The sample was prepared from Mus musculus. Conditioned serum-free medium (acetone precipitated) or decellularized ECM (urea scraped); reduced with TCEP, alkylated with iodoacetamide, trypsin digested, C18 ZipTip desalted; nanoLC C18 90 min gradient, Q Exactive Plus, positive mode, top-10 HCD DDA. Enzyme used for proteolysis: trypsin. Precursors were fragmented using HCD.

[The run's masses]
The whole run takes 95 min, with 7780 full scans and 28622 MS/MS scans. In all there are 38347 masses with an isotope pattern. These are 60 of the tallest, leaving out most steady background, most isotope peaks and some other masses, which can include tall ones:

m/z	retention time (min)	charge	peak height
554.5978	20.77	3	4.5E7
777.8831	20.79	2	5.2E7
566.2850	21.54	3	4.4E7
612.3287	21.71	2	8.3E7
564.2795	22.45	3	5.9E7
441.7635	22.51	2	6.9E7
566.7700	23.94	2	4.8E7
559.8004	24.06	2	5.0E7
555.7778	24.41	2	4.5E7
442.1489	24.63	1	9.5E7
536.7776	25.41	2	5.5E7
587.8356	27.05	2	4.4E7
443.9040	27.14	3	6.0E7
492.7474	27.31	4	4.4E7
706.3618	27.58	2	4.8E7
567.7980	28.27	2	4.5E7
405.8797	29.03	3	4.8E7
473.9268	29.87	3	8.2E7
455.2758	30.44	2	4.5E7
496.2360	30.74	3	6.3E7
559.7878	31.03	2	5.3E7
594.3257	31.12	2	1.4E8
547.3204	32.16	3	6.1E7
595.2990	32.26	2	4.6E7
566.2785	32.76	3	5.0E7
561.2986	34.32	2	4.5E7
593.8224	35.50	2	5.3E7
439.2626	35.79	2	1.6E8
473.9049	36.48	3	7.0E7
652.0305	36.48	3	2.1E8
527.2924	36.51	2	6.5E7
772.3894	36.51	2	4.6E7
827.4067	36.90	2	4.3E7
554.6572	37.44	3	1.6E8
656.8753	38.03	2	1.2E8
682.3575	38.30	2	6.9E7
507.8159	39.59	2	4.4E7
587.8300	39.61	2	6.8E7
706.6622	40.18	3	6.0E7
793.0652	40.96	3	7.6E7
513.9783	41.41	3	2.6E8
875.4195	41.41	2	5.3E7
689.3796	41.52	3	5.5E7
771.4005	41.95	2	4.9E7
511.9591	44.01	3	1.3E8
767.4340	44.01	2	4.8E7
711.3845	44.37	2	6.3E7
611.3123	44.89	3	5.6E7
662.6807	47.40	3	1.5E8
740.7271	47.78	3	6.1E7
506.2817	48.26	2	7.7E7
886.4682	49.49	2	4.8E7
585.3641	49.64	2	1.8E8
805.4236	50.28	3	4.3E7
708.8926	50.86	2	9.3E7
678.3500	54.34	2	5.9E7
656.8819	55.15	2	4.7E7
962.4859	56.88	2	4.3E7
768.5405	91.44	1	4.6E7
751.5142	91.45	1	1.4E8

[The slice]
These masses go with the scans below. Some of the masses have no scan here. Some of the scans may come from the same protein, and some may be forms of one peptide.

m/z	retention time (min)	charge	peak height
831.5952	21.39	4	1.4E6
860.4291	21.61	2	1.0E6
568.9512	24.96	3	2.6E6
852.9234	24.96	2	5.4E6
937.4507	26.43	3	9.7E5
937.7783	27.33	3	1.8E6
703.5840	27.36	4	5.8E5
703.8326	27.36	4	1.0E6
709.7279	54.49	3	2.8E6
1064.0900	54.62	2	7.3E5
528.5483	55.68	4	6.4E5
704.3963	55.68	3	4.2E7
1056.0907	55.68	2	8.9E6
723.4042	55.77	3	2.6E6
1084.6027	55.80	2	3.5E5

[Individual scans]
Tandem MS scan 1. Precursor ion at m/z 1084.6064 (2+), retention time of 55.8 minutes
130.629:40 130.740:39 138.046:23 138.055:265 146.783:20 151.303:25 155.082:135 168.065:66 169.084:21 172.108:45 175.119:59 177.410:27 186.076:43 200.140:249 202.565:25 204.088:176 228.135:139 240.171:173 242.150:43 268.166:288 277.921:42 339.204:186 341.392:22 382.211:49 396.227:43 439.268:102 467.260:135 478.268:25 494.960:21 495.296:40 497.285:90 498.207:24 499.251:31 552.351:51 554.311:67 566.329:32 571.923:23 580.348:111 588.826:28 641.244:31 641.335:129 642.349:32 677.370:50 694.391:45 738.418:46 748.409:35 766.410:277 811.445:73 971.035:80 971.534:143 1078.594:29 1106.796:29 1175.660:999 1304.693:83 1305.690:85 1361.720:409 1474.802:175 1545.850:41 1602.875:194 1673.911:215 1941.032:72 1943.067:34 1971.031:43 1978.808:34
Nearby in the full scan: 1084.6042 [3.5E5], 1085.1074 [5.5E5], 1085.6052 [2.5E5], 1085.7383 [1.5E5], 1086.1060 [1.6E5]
Identified fragments: 175.119 = y1 +R, 497.285 = y5, 554.311 = y6 +G, 641.335 = y7 +S, 811.445 = y9 +GI, 1078.594 = y12 +GPL, 1175.660 = y13 +P, 1304.693 = y14 +E, 1361.720 = y15 +G, 1474.802 = y16 +L, 1545.850 = y17 +A, 1602.875 = y18 +G, 1673.911 = y19 +A, 1941.032 = y22 +PGI, 971.035 = y22^2, 228.135 = b2 +[Carbamidomethyl]-GL, 382.211 = b4 +PG, 495.296 = b5 +I, 566.329 = b6 +A, 694.391 = b8 +GA, 200.140 = a2, 155.082 = PG internal, 242.150 = GIA internal, 268.166 = LPG internal, 339.204 = PGIA internal, 396.227 = PGIAG internal, 467.260 = PGIAGA internal, 971.534 = y22^2 13C, 1305.690 = y14 13C
Best match: [Carbamidomethyl]-GLPGIAGALGEPGPLGISGPPGAR
Confidence: 0.60
From: Collagen alpha-2(I) chain (Col1a2, Q01149), if the peptide is right

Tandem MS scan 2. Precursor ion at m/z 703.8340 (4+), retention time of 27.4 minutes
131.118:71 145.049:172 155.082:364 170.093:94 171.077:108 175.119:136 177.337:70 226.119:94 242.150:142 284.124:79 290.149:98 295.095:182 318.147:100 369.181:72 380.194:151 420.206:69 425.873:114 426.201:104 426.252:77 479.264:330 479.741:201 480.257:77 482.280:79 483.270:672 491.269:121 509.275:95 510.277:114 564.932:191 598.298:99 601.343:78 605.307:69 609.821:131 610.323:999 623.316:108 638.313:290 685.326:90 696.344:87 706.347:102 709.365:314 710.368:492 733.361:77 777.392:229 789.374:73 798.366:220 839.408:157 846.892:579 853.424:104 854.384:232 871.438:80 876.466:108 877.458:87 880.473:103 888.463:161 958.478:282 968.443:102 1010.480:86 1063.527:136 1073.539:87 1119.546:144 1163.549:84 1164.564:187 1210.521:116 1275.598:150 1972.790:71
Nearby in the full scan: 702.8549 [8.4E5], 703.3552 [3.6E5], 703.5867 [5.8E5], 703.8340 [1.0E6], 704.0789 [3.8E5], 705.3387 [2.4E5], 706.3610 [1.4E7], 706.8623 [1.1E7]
Identified fragments: 175.119 = y1 +R, 426.252 = y4 +PPG, 483.270 = y5 +G, 598.298 = y6 +D, 685.326 = y7 +S, 839.408 = y9 +PG, 420.206 = y9^2, 1010.480 = y11 +GN, 798.366 = y17^2, 846.892 = y18^2 +P, 564.932 = y18^3, 968.443 = y21^2 +N[Deamidated]GA, 155.082 = b2 +GP, 380.194 = b5 +PGA, 479.264 = b6 +V, 623.316 = b8 +GS, 777.392 = b10 +PG, 876.466 = b11 +V, 1119.546 = b14 +N[Deamidated]GA, 605.307 = b8-18, 226.119 = PGA internal, 284.124 = PGE internal, 369.181 = PGVN[Deamidated] internal, 426.201 = PGVN[Deamidated]G internal
Best match: GPPGAVGSPGVN[Deamidated]GAPGEAGRDGNPGSDGPPGR with an M+1 precursor
Confidence: 0.90
From: Collagen alpha-2(I) chain (Col1a2, Q01149)

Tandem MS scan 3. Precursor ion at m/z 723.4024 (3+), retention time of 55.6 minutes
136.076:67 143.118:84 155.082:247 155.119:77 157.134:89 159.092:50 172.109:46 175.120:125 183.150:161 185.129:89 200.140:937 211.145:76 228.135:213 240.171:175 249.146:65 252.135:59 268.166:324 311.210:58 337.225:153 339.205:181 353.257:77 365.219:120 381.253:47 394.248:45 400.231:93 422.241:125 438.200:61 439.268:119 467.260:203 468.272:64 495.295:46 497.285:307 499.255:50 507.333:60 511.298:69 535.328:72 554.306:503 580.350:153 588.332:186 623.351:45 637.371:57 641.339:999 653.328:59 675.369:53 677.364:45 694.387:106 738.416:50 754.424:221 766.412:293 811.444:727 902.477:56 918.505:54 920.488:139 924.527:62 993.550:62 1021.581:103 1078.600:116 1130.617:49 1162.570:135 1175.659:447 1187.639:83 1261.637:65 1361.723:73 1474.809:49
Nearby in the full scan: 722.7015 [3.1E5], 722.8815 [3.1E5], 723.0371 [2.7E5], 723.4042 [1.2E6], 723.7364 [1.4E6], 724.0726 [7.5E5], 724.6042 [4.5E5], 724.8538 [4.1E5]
Identified fragments: 175.120 = y1 +R, 400.231 = y4 +PGA, 497.285 = y5 +P, 249.146 = y5^2, 554.306 = y6 +G, 641.339 = y7 +S, 754.424 = y8 +I, 811.444 = y9 +G, 924.527 = y10 +L, 1021.581 = y11 +P, 511.298 = y11^2, 1078.600 = y12 +G, 1175.659 = y13 +P, 588.332 = y13^2, 1361.723 = y15 +GE, 1474.809 = y16 +L, 228.135 = b2 +[Carbamidomethyl]-GL, 495.295 = b5 +PGI, 623.351 = b7 +AG, 694.387 = b8 +A, 200.140 = a2, 155.082 = PG internal, 157.134 = IA-28 internal, 183.150 = LP-28 internal, 185.129 = IA internal, 211.145 = LP internal, 252.135 = PGP internal, 268.166 = LPG internal, 339.205 = PGIA internal, 365.219 = PGPL internal, 381.253 = LPGI internal, 422.241 = PGPLG internal, 467.260 = PGIAGA internal, 535.328 = PGPLGI internal
Best match: [Carbamidomethyl]-GLPGIAGALGEPGPLGISGPPGAR
Confidence: 0.55
From: Collagen alpha-2(I) chain (Col1a2, Q01149), if the peptide is right

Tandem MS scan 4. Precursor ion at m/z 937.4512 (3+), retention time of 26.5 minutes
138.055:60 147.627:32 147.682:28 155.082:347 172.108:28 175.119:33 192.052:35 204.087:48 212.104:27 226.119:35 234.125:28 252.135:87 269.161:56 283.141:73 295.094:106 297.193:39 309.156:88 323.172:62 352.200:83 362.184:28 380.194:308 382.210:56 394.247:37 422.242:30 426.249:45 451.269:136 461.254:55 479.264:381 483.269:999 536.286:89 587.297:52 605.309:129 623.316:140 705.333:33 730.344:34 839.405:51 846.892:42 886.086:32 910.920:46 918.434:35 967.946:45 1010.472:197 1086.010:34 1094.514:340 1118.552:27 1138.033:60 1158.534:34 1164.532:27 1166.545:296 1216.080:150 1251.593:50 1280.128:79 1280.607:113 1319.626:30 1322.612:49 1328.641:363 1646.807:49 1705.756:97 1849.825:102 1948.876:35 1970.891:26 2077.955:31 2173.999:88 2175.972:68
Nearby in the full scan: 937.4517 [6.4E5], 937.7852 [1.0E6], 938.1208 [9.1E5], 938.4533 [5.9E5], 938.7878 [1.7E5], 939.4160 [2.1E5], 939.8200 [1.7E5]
Identified fragments: 175.119 = y1 +R, 426.249 = y4 +PPG, 483.269 = y5 +G, 839.405 = y9, 1010.472 = y11 +GN, 705.333 = y15^2, 846.892 = y18^2 +PGE, 910.920 = y20^2 +GA, 967.946 = y21^2 +N, 1094.514 = y24^2 +PGV, 1138.033 = y25^2 +S, 1166.545 = y26^2 +G, 1216.080 = y27^2 +V, 1251.593 = y28^2 +A, 1328.641 = y30^2 +PG, 886.086 = y30^3, 155.082 = b2 +GP, 252.135 = b3 +P, 309.156 = b4 +G, 380.194 = b5 +A, 479.264 = b6 +V, 536.286 = b7 +G, 623.316 = b8 +S, 1118.552 = b14, 1164.532 = b27^2, 1086.010 = y24-17^2, 1319.626 = y30-18^2, 234.125 = b3-18, 362.184 = b5-18, 461.254 = b6-18, 605.309 = b8-18, 352.200 = a5, 451.269 = a6, 212.104 = NP internal, 226.119 = PGA internal, 283.141 = GAPG internal, 323.172 = PPGA internal, 382.210 = PGAVG internal, 422.242 = PPGAV internal
Best match: GPPGAVGSPGVNGAPGEAGRDGNPGSDGPPGR
Confidence: 0.99
From: Collagen alpha-2(I) chain (Col1a2, Q01149)

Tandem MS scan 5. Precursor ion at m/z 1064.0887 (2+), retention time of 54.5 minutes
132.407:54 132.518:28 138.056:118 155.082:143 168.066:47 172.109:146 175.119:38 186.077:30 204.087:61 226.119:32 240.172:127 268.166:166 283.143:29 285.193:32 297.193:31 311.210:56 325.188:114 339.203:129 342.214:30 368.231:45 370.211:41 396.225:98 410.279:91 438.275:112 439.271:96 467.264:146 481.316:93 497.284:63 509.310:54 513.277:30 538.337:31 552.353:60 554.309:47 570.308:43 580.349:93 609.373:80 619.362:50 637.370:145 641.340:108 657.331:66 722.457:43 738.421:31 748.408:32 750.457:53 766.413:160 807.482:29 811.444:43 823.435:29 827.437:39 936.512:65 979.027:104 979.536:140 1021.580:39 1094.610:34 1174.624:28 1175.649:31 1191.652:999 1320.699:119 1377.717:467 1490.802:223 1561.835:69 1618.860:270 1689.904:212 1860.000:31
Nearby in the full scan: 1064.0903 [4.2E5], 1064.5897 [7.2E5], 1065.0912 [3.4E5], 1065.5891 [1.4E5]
Identified fragments: 175.119 = y1 +R, 497.284 = y5, 554.309 = y6 +G, 641.340 = y7 +S, 811.444 = y9 +GI, 1021.580 = y11 +PL, 1191.652 = y13 +P[Oxidation]G, 1320.699 = y14 +E, 1377.717 = y15 +G, 1490.802 = y16 +L, 1561.835 = y17 +A, 1618.860 = y18 +G, 1689.904 = y19 +A, 1860.000 = y21 +GI, 979.027 = y22^2 +P, 268.166 = b3 +GLP, 325.188 = b4 +G, 438.275 = b5 +I, 509.310 = b6 +A, 637.370 = b8 +GA, 750.457 = b9 +L, 807.482 = b10 +G, 936.512 = b11 +E, 1174.624 = y13-17, 619.362 = b8-18, 240.172 = a3, 297.193 = a4, 410.279 = a5, 481.316 = a6, 609.373 = a8, 722.457 = a9, 155.082 = PG internal, 226.119 = PGA internal, 339.203 = PGIA internal, 396.225 = PGIAG internal, 467.264 = PGIAGA internal, 979.536 = y22^2 13C
Best match: GLPGIAGALGEP[Oxidation]GPLGISGPPGAR
Confidence: 0.65
From: Collagen alpha-2(I) chain (Col1a2, Q01149), if the peptide is right

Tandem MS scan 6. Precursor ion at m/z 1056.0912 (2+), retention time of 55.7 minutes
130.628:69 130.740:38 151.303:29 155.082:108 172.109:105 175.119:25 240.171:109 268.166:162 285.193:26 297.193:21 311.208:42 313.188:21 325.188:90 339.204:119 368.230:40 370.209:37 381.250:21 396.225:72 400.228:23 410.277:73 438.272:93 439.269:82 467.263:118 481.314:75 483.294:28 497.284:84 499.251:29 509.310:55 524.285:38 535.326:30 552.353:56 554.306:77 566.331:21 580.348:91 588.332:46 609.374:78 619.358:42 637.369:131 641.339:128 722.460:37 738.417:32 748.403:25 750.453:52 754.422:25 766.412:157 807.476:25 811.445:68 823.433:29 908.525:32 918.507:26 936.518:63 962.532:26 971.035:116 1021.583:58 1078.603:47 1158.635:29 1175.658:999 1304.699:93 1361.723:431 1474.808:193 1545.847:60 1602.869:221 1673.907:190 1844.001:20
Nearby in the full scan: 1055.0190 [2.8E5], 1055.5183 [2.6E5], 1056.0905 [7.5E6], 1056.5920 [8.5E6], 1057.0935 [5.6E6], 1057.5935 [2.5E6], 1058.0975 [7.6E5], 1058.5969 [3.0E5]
Identified fragments: 175.119 = y1 +R, 400.228 = y4 +PGA, 497.284 = y5 +P, 554.306 = y6 +G, 641.339 = y7 +S, 754.422 = y8 +I, 811.445 = y9 +G, 1021.583 = y11 +PL, 1078.603 = y12 +G, 1175.658 = y13 +P, 588.332 = y13^2, 1304.699 = y14 +E, 1361.723 = y15 +G, 1474.808 = y16 +L, 1545.847 = y17 +A, 1602.869 = y18 +G, 1673.907 = y19 +A, 1844.001 = y21 +GI, 971.035 = y22^2 +P, 268.166 = b3 +GLP, 325.188 = b4 +G, 438.272 = b5 +I, 509.310 = b6 +A, 566.331 = b7 +G, 637.369 = b8 +A, 750.453 = b9 +L, 807.476 = b10 +G, 936.518 = b11 +E, 1158.635 = y13-17, 619.358 = b8-18, 918.507 = b11-18, 240.171 = a3, 297.193 = a4, 410.277 = a5, 481.314 = a6, 609.374 = a8, 722.460 = a9, 908.525 = a11, 155.082 = PG internal, 313.188 = IAGA internal, 339.204 = PGIA internal, 381.250 = LPGI internal, 396.225 = PGIAG internal, 467.263 = PGIAGA internal, 535.326 = PGPLGI internal
Best match: GLPGIAGALGEPGPLGISGPPGAR
Confidence: 0.99
From: Collagen alpha-2(I) chain (Col1a2, Q01149)

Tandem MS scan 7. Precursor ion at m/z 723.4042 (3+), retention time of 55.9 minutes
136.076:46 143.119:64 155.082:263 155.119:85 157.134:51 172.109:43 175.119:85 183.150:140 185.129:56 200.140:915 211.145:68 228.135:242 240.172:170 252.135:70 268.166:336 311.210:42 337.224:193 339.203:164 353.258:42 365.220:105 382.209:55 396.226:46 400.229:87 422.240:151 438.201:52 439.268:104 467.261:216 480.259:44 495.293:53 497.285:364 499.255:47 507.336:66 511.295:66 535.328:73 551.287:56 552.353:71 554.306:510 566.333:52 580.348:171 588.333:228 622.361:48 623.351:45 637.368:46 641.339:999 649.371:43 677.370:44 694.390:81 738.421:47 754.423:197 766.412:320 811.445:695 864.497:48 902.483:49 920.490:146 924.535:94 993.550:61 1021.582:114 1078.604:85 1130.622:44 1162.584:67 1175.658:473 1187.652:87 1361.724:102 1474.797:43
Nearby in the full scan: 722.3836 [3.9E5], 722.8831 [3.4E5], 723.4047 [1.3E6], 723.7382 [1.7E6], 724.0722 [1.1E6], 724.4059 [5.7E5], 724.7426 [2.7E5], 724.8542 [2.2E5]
Relative to scan 6, the neutral mass is about 57.02 Da heavier. Shared peaks include scan 6's y8, y9, y11, y12, y13, y13^2, y15 and y16. Shifted by that mass: scan 6's b4 to 382.209, b5 to 495.293, b6 to 566.333, b7 to 623.351, b8 to 694.390.
Identified fragments: 175.119 = y1 +R, 400.229 = y4 +PGA, 497.285 = y5 +P, 554.306 = y6 +G, 641.339 = y7 +S, 754.423 = y8 +I, 811.445 = y9 +G, 924.535 = y10 +L, 1021.582 = y11 +P, 511.295 = y11^2, 1078.604 = y12 +G, 1175.658 = y13 +P, 588.333 = y13^2, 1361.724 = y15 +GE, 1474.797 = y16 +L, 228.135 = b2 +[Carbamidomethyl]-GL, 382.209 = b4 +PG, 495.293 = b5 +I, 566.333 = b6 +A, 623.351 = b7 +G, 694.390 = b8 +A, 864.497 = b10 +LG, 480.259 = y5-17, 200.140 = a2, 155.082 = PG internal, 157.134 = IA-28 internal, 183.150 = LP-28 internal, 185.129 = IA internal, 211.145 = LP internal, 252.135 = PGP internal, 268.166 = LPG internal, 339.203 = PGIA internal, 365.220 = PGPL internal, 396.226 = PGIAG internal, 422.240 = PGPLG internal, 467.261 = PGIAGA internal, 535.328 = PGPLGI internal
Best match: [Carbamidomethyl]-GLPGIAGALGEPGPLGISGPPGAR
Confidence: 0.65
From: Collagen alpha-2(I) chain (Col1a2, Q01149), if the peptide is right

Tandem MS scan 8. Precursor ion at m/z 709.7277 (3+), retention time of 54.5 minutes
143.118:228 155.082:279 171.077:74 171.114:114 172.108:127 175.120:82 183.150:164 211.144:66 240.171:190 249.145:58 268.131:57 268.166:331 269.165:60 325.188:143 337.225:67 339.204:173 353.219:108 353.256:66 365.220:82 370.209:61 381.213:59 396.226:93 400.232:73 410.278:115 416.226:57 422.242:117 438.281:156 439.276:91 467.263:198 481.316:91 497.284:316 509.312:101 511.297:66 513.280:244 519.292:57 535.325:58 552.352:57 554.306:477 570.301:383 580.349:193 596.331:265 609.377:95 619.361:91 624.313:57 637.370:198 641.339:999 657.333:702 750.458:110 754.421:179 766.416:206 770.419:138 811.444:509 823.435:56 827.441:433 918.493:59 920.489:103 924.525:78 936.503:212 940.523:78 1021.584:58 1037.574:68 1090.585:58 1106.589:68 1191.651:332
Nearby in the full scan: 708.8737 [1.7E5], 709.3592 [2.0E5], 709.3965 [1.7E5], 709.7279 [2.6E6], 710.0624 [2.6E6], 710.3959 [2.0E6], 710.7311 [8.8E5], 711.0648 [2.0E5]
Against scan 6, this peptide measures about 15.99 Da heavier. Recurring here: scan 6's y1, y4, y5, y6, y7, y8, y9 and y11. Moved by the same mass, divided by the ion's charge: that scan's y13 to 1191.651, y13^2 to 596.331.
Identified fragments: 175.120 = y1 +R, 400.232 = y4 +PGA, 497.284 = y5 +P, 249.145 = y5^2, 554.306 = y6 +G, 641.339 = y7 +S, 754.421 = y8 +I, 811.444 = y9 +G, 924.525 = y10 +L, 1021.584 = y11 +P, 511.297 = y11^2, 1191.651 = y13 +P[Oxidation]G, 596.331 = y13^2, 171.114 = b2 +GL, 268.166 = b3 +P, 325.188 = b4 +G, 509.312 = b6 +IA, 637.370 = b8 +GA, 750.458 = b9 +L, 1106.589 = b13, 624.313 = y7-17, 619.361 = b8-18, 143.118 = a2, 240.171 = a3, 481.316 = a6, 609.377 = a8, 155.082 = PG internal, 171.077 = P[Oxidation]G internal, 183.150 = LP-28 internal, 211.144 = LP internal, 268.131 = P[Oxidation]GP internal, 339.204 = PGIA internal, 381.213 = P[Oxidation]GPL internal, 396.226 = PGIAG internal, 467.263 = PGIAGA internal
Best match: GLPGIAGALGEP[Oxidation]GPLGISGPPGAR
Confidence: 0.65
From: Collagen alpha-2(I) chain (Col1a2, Q01149), if the peptide is right

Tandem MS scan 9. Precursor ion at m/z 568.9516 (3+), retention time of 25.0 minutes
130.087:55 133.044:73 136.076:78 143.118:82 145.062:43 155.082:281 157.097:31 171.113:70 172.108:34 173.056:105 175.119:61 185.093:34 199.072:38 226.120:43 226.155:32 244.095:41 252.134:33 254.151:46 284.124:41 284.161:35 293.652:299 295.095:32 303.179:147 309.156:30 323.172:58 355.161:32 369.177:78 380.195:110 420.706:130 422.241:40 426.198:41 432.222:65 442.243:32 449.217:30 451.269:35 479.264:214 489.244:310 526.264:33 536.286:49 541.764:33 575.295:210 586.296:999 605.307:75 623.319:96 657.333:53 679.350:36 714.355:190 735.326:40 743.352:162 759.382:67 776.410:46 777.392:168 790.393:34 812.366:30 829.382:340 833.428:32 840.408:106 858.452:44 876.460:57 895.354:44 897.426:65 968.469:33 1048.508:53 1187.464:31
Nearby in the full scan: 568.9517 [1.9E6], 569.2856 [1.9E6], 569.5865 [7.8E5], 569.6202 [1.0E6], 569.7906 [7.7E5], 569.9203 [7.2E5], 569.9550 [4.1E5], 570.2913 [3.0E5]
Compared with scan 4, this peptide measures about 1105.50 Da lighter. Recurring here: that scan's b2, b3, b4, b5, b6, b7, b8 and y1. Moved by the same mass, divided by the ion's charge: that scan's y24^2 to 541.764 (y12^2 here).
Identified fragments: 175.119 = y1 +R, 303.179 = y3 +AG, 432.222 = y4 +E, 489.244 = y5 +G, 586.296 = y6 +P, 293.652 = y6^2, 657.333 = y7 +A, 714.355 = y8 +G, 829.382 = y9 +N[Deamidated], 541.764 = y12^2 +PGV, 155.082 = b2 +GP, 252.134 = b3 +P, 309.156 = b4 +G, 380.195 = b5 +A, 479.264 = b6 +V, 536.286 = b7 +G, 623.319 = b8 +S, 777.392 = b10 +PG, 876.460 = b11 +V, 1048.508 = b13 +N[Deamidated]G, 605.307 = b8-18, 759.382 = b10-18, 858.452 = b11-18, 451.269 = a6, 143.118 = AV-28 internal, 145.062 = GS internal, 157.097 = VG internal, 171.113 = AV internal, 173.056 = N[Deamidated]G internal, 185.093 = SP internal, 226.120 = PGA internal, 244.095 = N[Deamidated]GA internal, 254.151 = PGV internal, 284.124 = PGE internal, 323.172 = PPGA internal, 355.161 = APGE internal, 369.177 = PGVN[Deamidated] internal, 422.241 = PPGAV internal, 426.198 = PGVN[Deamidated]G internal
Best match: GPPGAVGSPGVN[Deamidated]GAPGEAGR
Confidence: 0.99
From: Collagen alpha-2(I) chain (Col1a2, Q01149)

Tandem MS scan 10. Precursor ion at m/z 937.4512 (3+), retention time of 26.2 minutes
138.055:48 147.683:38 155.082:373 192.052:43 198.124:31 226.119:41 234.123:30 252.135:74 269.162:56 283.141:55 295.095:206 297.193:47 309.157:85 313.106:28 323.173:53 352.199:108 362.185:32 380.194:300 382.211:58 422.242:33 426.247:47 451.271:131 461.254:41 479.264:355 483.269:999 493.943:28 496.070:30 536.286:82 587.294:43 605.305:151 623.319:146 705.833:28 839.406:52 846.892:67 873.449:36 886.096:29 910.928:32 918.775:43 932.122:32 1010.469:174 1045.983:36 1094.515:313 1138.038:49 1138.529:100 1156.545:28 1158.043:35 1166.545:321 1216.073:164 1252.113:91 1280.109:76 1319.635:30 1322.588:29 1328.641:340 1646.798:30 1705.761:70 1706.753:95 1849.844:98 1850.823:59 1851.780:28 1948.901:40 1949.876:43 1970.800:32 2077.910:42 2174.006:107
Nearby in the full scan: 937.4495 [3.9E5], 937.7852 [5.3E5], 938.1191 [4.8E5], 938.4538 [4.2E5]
The same precursor as scan 4 and at about the same time. The peaks in common include that scan's y18^2, y20^2, y24^2, y25^2, y26^2, y27^2, y30^2 and y30^3.
Identified fragments: 426.247 = y4, 483.269 = y5 +G, 839.406 = y9, 1010.469 = y11 +GN, 846.892 = y18^2, 910.928 = y20^2 +GA, 1045.983 = y23^2 +GVN, 1094.515 = y24^2 +P, 1138.038 = y25^2 +S, 1166.545 = y26^2 +G, 1216.073 = y27^2 +V, 1280.109 = y29^2 +GA, 1328.641 = y30^2 +P, 886.096 = y30^3, 155.082 = b2 +GP, 252.135 = b3 +P, 309.157 = b4 +G, 380.194 = b5 +A, 479.264 = b6 +V, 536.286 = b7 +G, 623.319 = b8 +S, 1158.043 = y26-17^2, 1319.635 = y30-18^2, 234.123 = b3-18, 362.185 = b5-18, 461.254 = b6-18, 605.305 = b8-18, 352.199 = a5, 451.271 = a6, 226.119 = PGA internal, 283.141 = GAPG internal, 323.173 = PPGA internal, 382.211 = PGAVG internal, 422.242 = PPGAV internal
Best match: GPPGAVGSPGVNGAPGEAGRDGNPGSDGPPGR
Confidence: 0.90
From: Collagen alpha-2(I) chain (Col1a2, Q01149)

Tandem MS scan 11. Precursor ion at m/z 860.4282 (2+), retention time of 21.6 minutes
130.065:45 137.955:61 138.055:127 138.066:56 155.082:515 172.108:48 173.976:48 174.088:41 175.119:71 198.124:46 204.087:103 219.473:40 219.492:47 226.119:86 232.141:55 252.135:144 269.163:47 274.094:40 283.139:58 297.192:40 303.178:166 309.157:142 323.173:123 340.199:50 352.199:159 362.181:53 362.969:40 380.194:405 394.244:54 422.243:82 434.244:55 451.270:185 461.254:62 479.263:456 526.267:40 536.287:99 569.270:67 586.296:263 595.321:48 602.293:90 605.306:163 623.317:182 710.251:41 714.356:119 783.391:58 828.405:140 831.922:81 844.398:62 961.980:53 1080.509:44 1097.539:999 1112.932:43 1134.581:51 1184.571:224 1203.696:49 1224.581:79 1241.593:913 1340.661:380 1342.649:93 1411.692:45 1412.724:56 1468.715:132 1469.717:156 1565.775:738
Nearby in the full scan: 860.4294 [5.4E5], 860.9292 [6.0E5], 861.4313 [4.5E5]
Relative to scan 9, the neutral mass is about 15.01 Da heavier. Recurring here: scan 9's b5, b6, b7, b8, y1, y3, y6 and y8.
Identified fragments: 175.119 = y1 +R, 232.141 = y2 +G, 303.178 = y3 +A, 586.296 = y6 +PGE, 714.356 = y8 +GA, 828.405 = y9 +N, 1097.539 = y12 +P[Oxidation]GV, 1184.571 = y13 +S, 1241.593 = y14 +G, 1340.661 = y15 +V, 1411.692 = y16 +A, 1468.715 = y17 +G, 1565.775 = y18 +P, 783.391 = y18^2, 831.922 = y19^2 +P, 155.082 = b2 +GP, 252.135 = b3 +P, 309.157 = b4 +G, 380.194 = b5 +A, 479.263 = b6 +V, 536.287 = b7 +G, 623.317 = b8 +S, 569.270 = y6-17, 1080.509 = y12-17, 362.181 = b5-18, 461.254 = b6-18, 605.306 = b8-18, 352.199 = a5, 451.270 = a6, 595.321 = a8, 226.119 = PGA internal, 283.139 = GAPG internal, 323.173 = PPGA internal, 422.243 = PPGAV internal, 1469.717 = y17 13C
Best match: GPPGAVGSP[Oxidation]GVNGAPGEAGR
Confidence: 0.70
From: Collagen alpha-2(I) chain (Col1a2, Q01149), if the peptide is right

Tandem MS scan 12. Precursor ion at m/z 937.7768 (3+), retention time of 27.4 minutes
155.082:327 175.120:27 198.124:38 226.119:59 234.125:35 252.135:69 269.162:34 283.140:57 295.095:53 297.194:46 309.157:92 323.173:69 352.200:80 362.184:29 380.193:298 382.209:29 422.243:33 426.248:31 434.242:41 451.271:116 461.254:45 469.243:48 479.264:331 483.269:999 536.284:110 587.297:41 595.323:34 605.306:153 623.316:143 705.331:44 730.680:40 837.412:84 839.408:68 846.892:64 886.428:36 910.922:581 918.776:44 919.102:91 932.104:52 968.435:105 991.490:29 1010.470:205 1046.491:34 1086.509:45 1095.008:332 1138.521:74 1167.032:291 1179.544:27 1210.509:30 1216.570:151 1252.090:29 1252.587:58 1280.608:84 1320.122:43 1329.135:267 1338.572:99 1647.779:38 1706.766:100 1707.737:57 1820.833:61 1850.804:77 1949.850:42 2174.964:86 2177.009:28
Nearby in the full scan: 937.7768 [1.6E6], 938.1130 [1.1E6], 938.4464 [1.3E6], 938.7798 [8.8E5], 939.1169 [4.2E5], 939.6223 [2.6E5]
Compared with scan 4, the neutral mass is about 0.98 Da heavier. The peaks in common include that scan's y1, y4, y5, y9, y11, y15^2, y18^2 and y20^2. Moved by the same mass, divided by the ion's charge: that scan's y21^2 to 968.435, y24^2 to 1095.008, y25^2 to 1138.521, y26^2 to 1167.032, y27^2 to 1216.570.
Identified fragments: 175.120 = y1 +R, 426.248 = y4 +PPG, 483.269 = y5 +G, 839.408 = y9, 1010.470 = y11 +GN, 705.331 = y15^2, 846.892 = y18^2 +PGE, 1820.833 = y20 +GA, 910.922 = y20^2, 968.435 = y21^2 +N[Deamidated], 1046.491 = y23^2 +GV, 1095.008 = y24^2 +P, 1138.521 = y25^2 +S, 1167.032 = y26^2 +G, 1216.570 = y27^2 +V, 1252.090 = y28^2 +A, 1280.608 = y29^2 +G, 1329.135 = y30^2 +P, 918.776 = y31^3 +P, 155.082 = b2 +GP, 252.135 = b3 +P, 309.157 = b4 +G, 380.193 = b5 +A, 479.264 = b6 +V, 536.284 = b7 +G, 623.316 = b8 +S, 991.490 = b12, 1320.122 = y30-18^2, 234.125 = b3-18, 362.184 = b5-18, 461.254 = b6-18, 605.306 = b8-18, 352.200 = a5, 451.271 = a6, 595.323 = a8, 932.104 = parent-17^3, 226.119 = PGA internal, 283.140 = GAPG internal, 323.173 = PPGA internal, 382.209 = PGAVG internal, 422.243 = PPGAV internal, 469.243 = PGAVGS internal, 1252.587 = y28^2 13C
Best match: GPPGAVGSPGVN[Deamidated]GAPGEAGRDGNPGSDGPPGR
Confidence: 0.99
From: Collagen alpha-2(I) chain (Col1a2, Q01149)

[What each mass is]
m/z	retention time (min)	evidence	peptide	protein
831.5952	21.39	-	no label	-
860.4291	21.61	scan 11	GPPGAVGSP[Oxidation]GVNGAPGEAGR (uncertain)	Col1a2, if the peptide is right
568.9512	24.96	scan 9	GPPGAVGSPGVN[Deamidated]GAPGEAGR	Col1a2
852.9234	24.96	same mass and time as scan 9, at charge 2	GPPGAVGSPGVN[Deamidated]GAPGEAGR	Col1a2
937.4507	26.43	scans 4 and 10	GPPGAVGSPGVNGAPGEAGRDGNPGSDGPPGR	Col1a2
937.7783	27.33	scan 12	GPPGAVGSPGVN[Deamidated]GAPGEAGRDGNPGSDGPPGR	Col1a2
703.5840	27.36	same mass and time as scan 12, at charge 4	GPPGAVGSPGVN[Deamidated]GAPGEAGRDGNPGSDGPPGR	Col1a2
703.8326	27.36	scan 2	GPPGAVGSPGVN[Deamidated]GAPGEAGRDGNPGSDGPPGR with an M+1 precursor	Col1a2
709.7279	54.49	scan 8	GLPGIAGALGEP[Oxidation]GPLGISGPPGAR (uncertain)	Col1a2, if the peptide is right
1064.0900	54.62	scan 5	GLPGIAGALGEP[Oxidation]GPLGISGPPGAR (uncertain)	Col1a2, if the peptide is right
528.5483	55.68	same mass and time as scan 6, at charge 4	GLPGIAGALGEPGPLGISGPPGAR	Col1a2
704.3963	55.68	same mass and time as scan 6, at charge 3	GLPGIAGALGEPGPLGISGPPGAR	Col1a2
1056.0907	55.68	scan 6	GLPGIAGALGEPGPLGISGPPGAR	Col1a2
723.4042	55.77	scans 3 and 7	[Carbamidomethyl]-GLPGIAGALGEPGPLGISGPPGAR (uncertain)	Col1a2, if the peptide is right
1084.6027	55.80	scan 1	[Carbamidomethyl]-GLPGIAGALGEPGPLGISGPPGAR (uncertain)	Col1a2, if the peptide is right

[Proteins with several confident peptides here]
- Scans 2, 4, 6, 9, 10 and 12: 3 peptides of Collagen alpha-2(I) chain (Col1a2, Q01149). These scans cover residues 889-944 of its 1372 residues. Scans 1, 3, 5, 7, 8 and 11 may belong here too.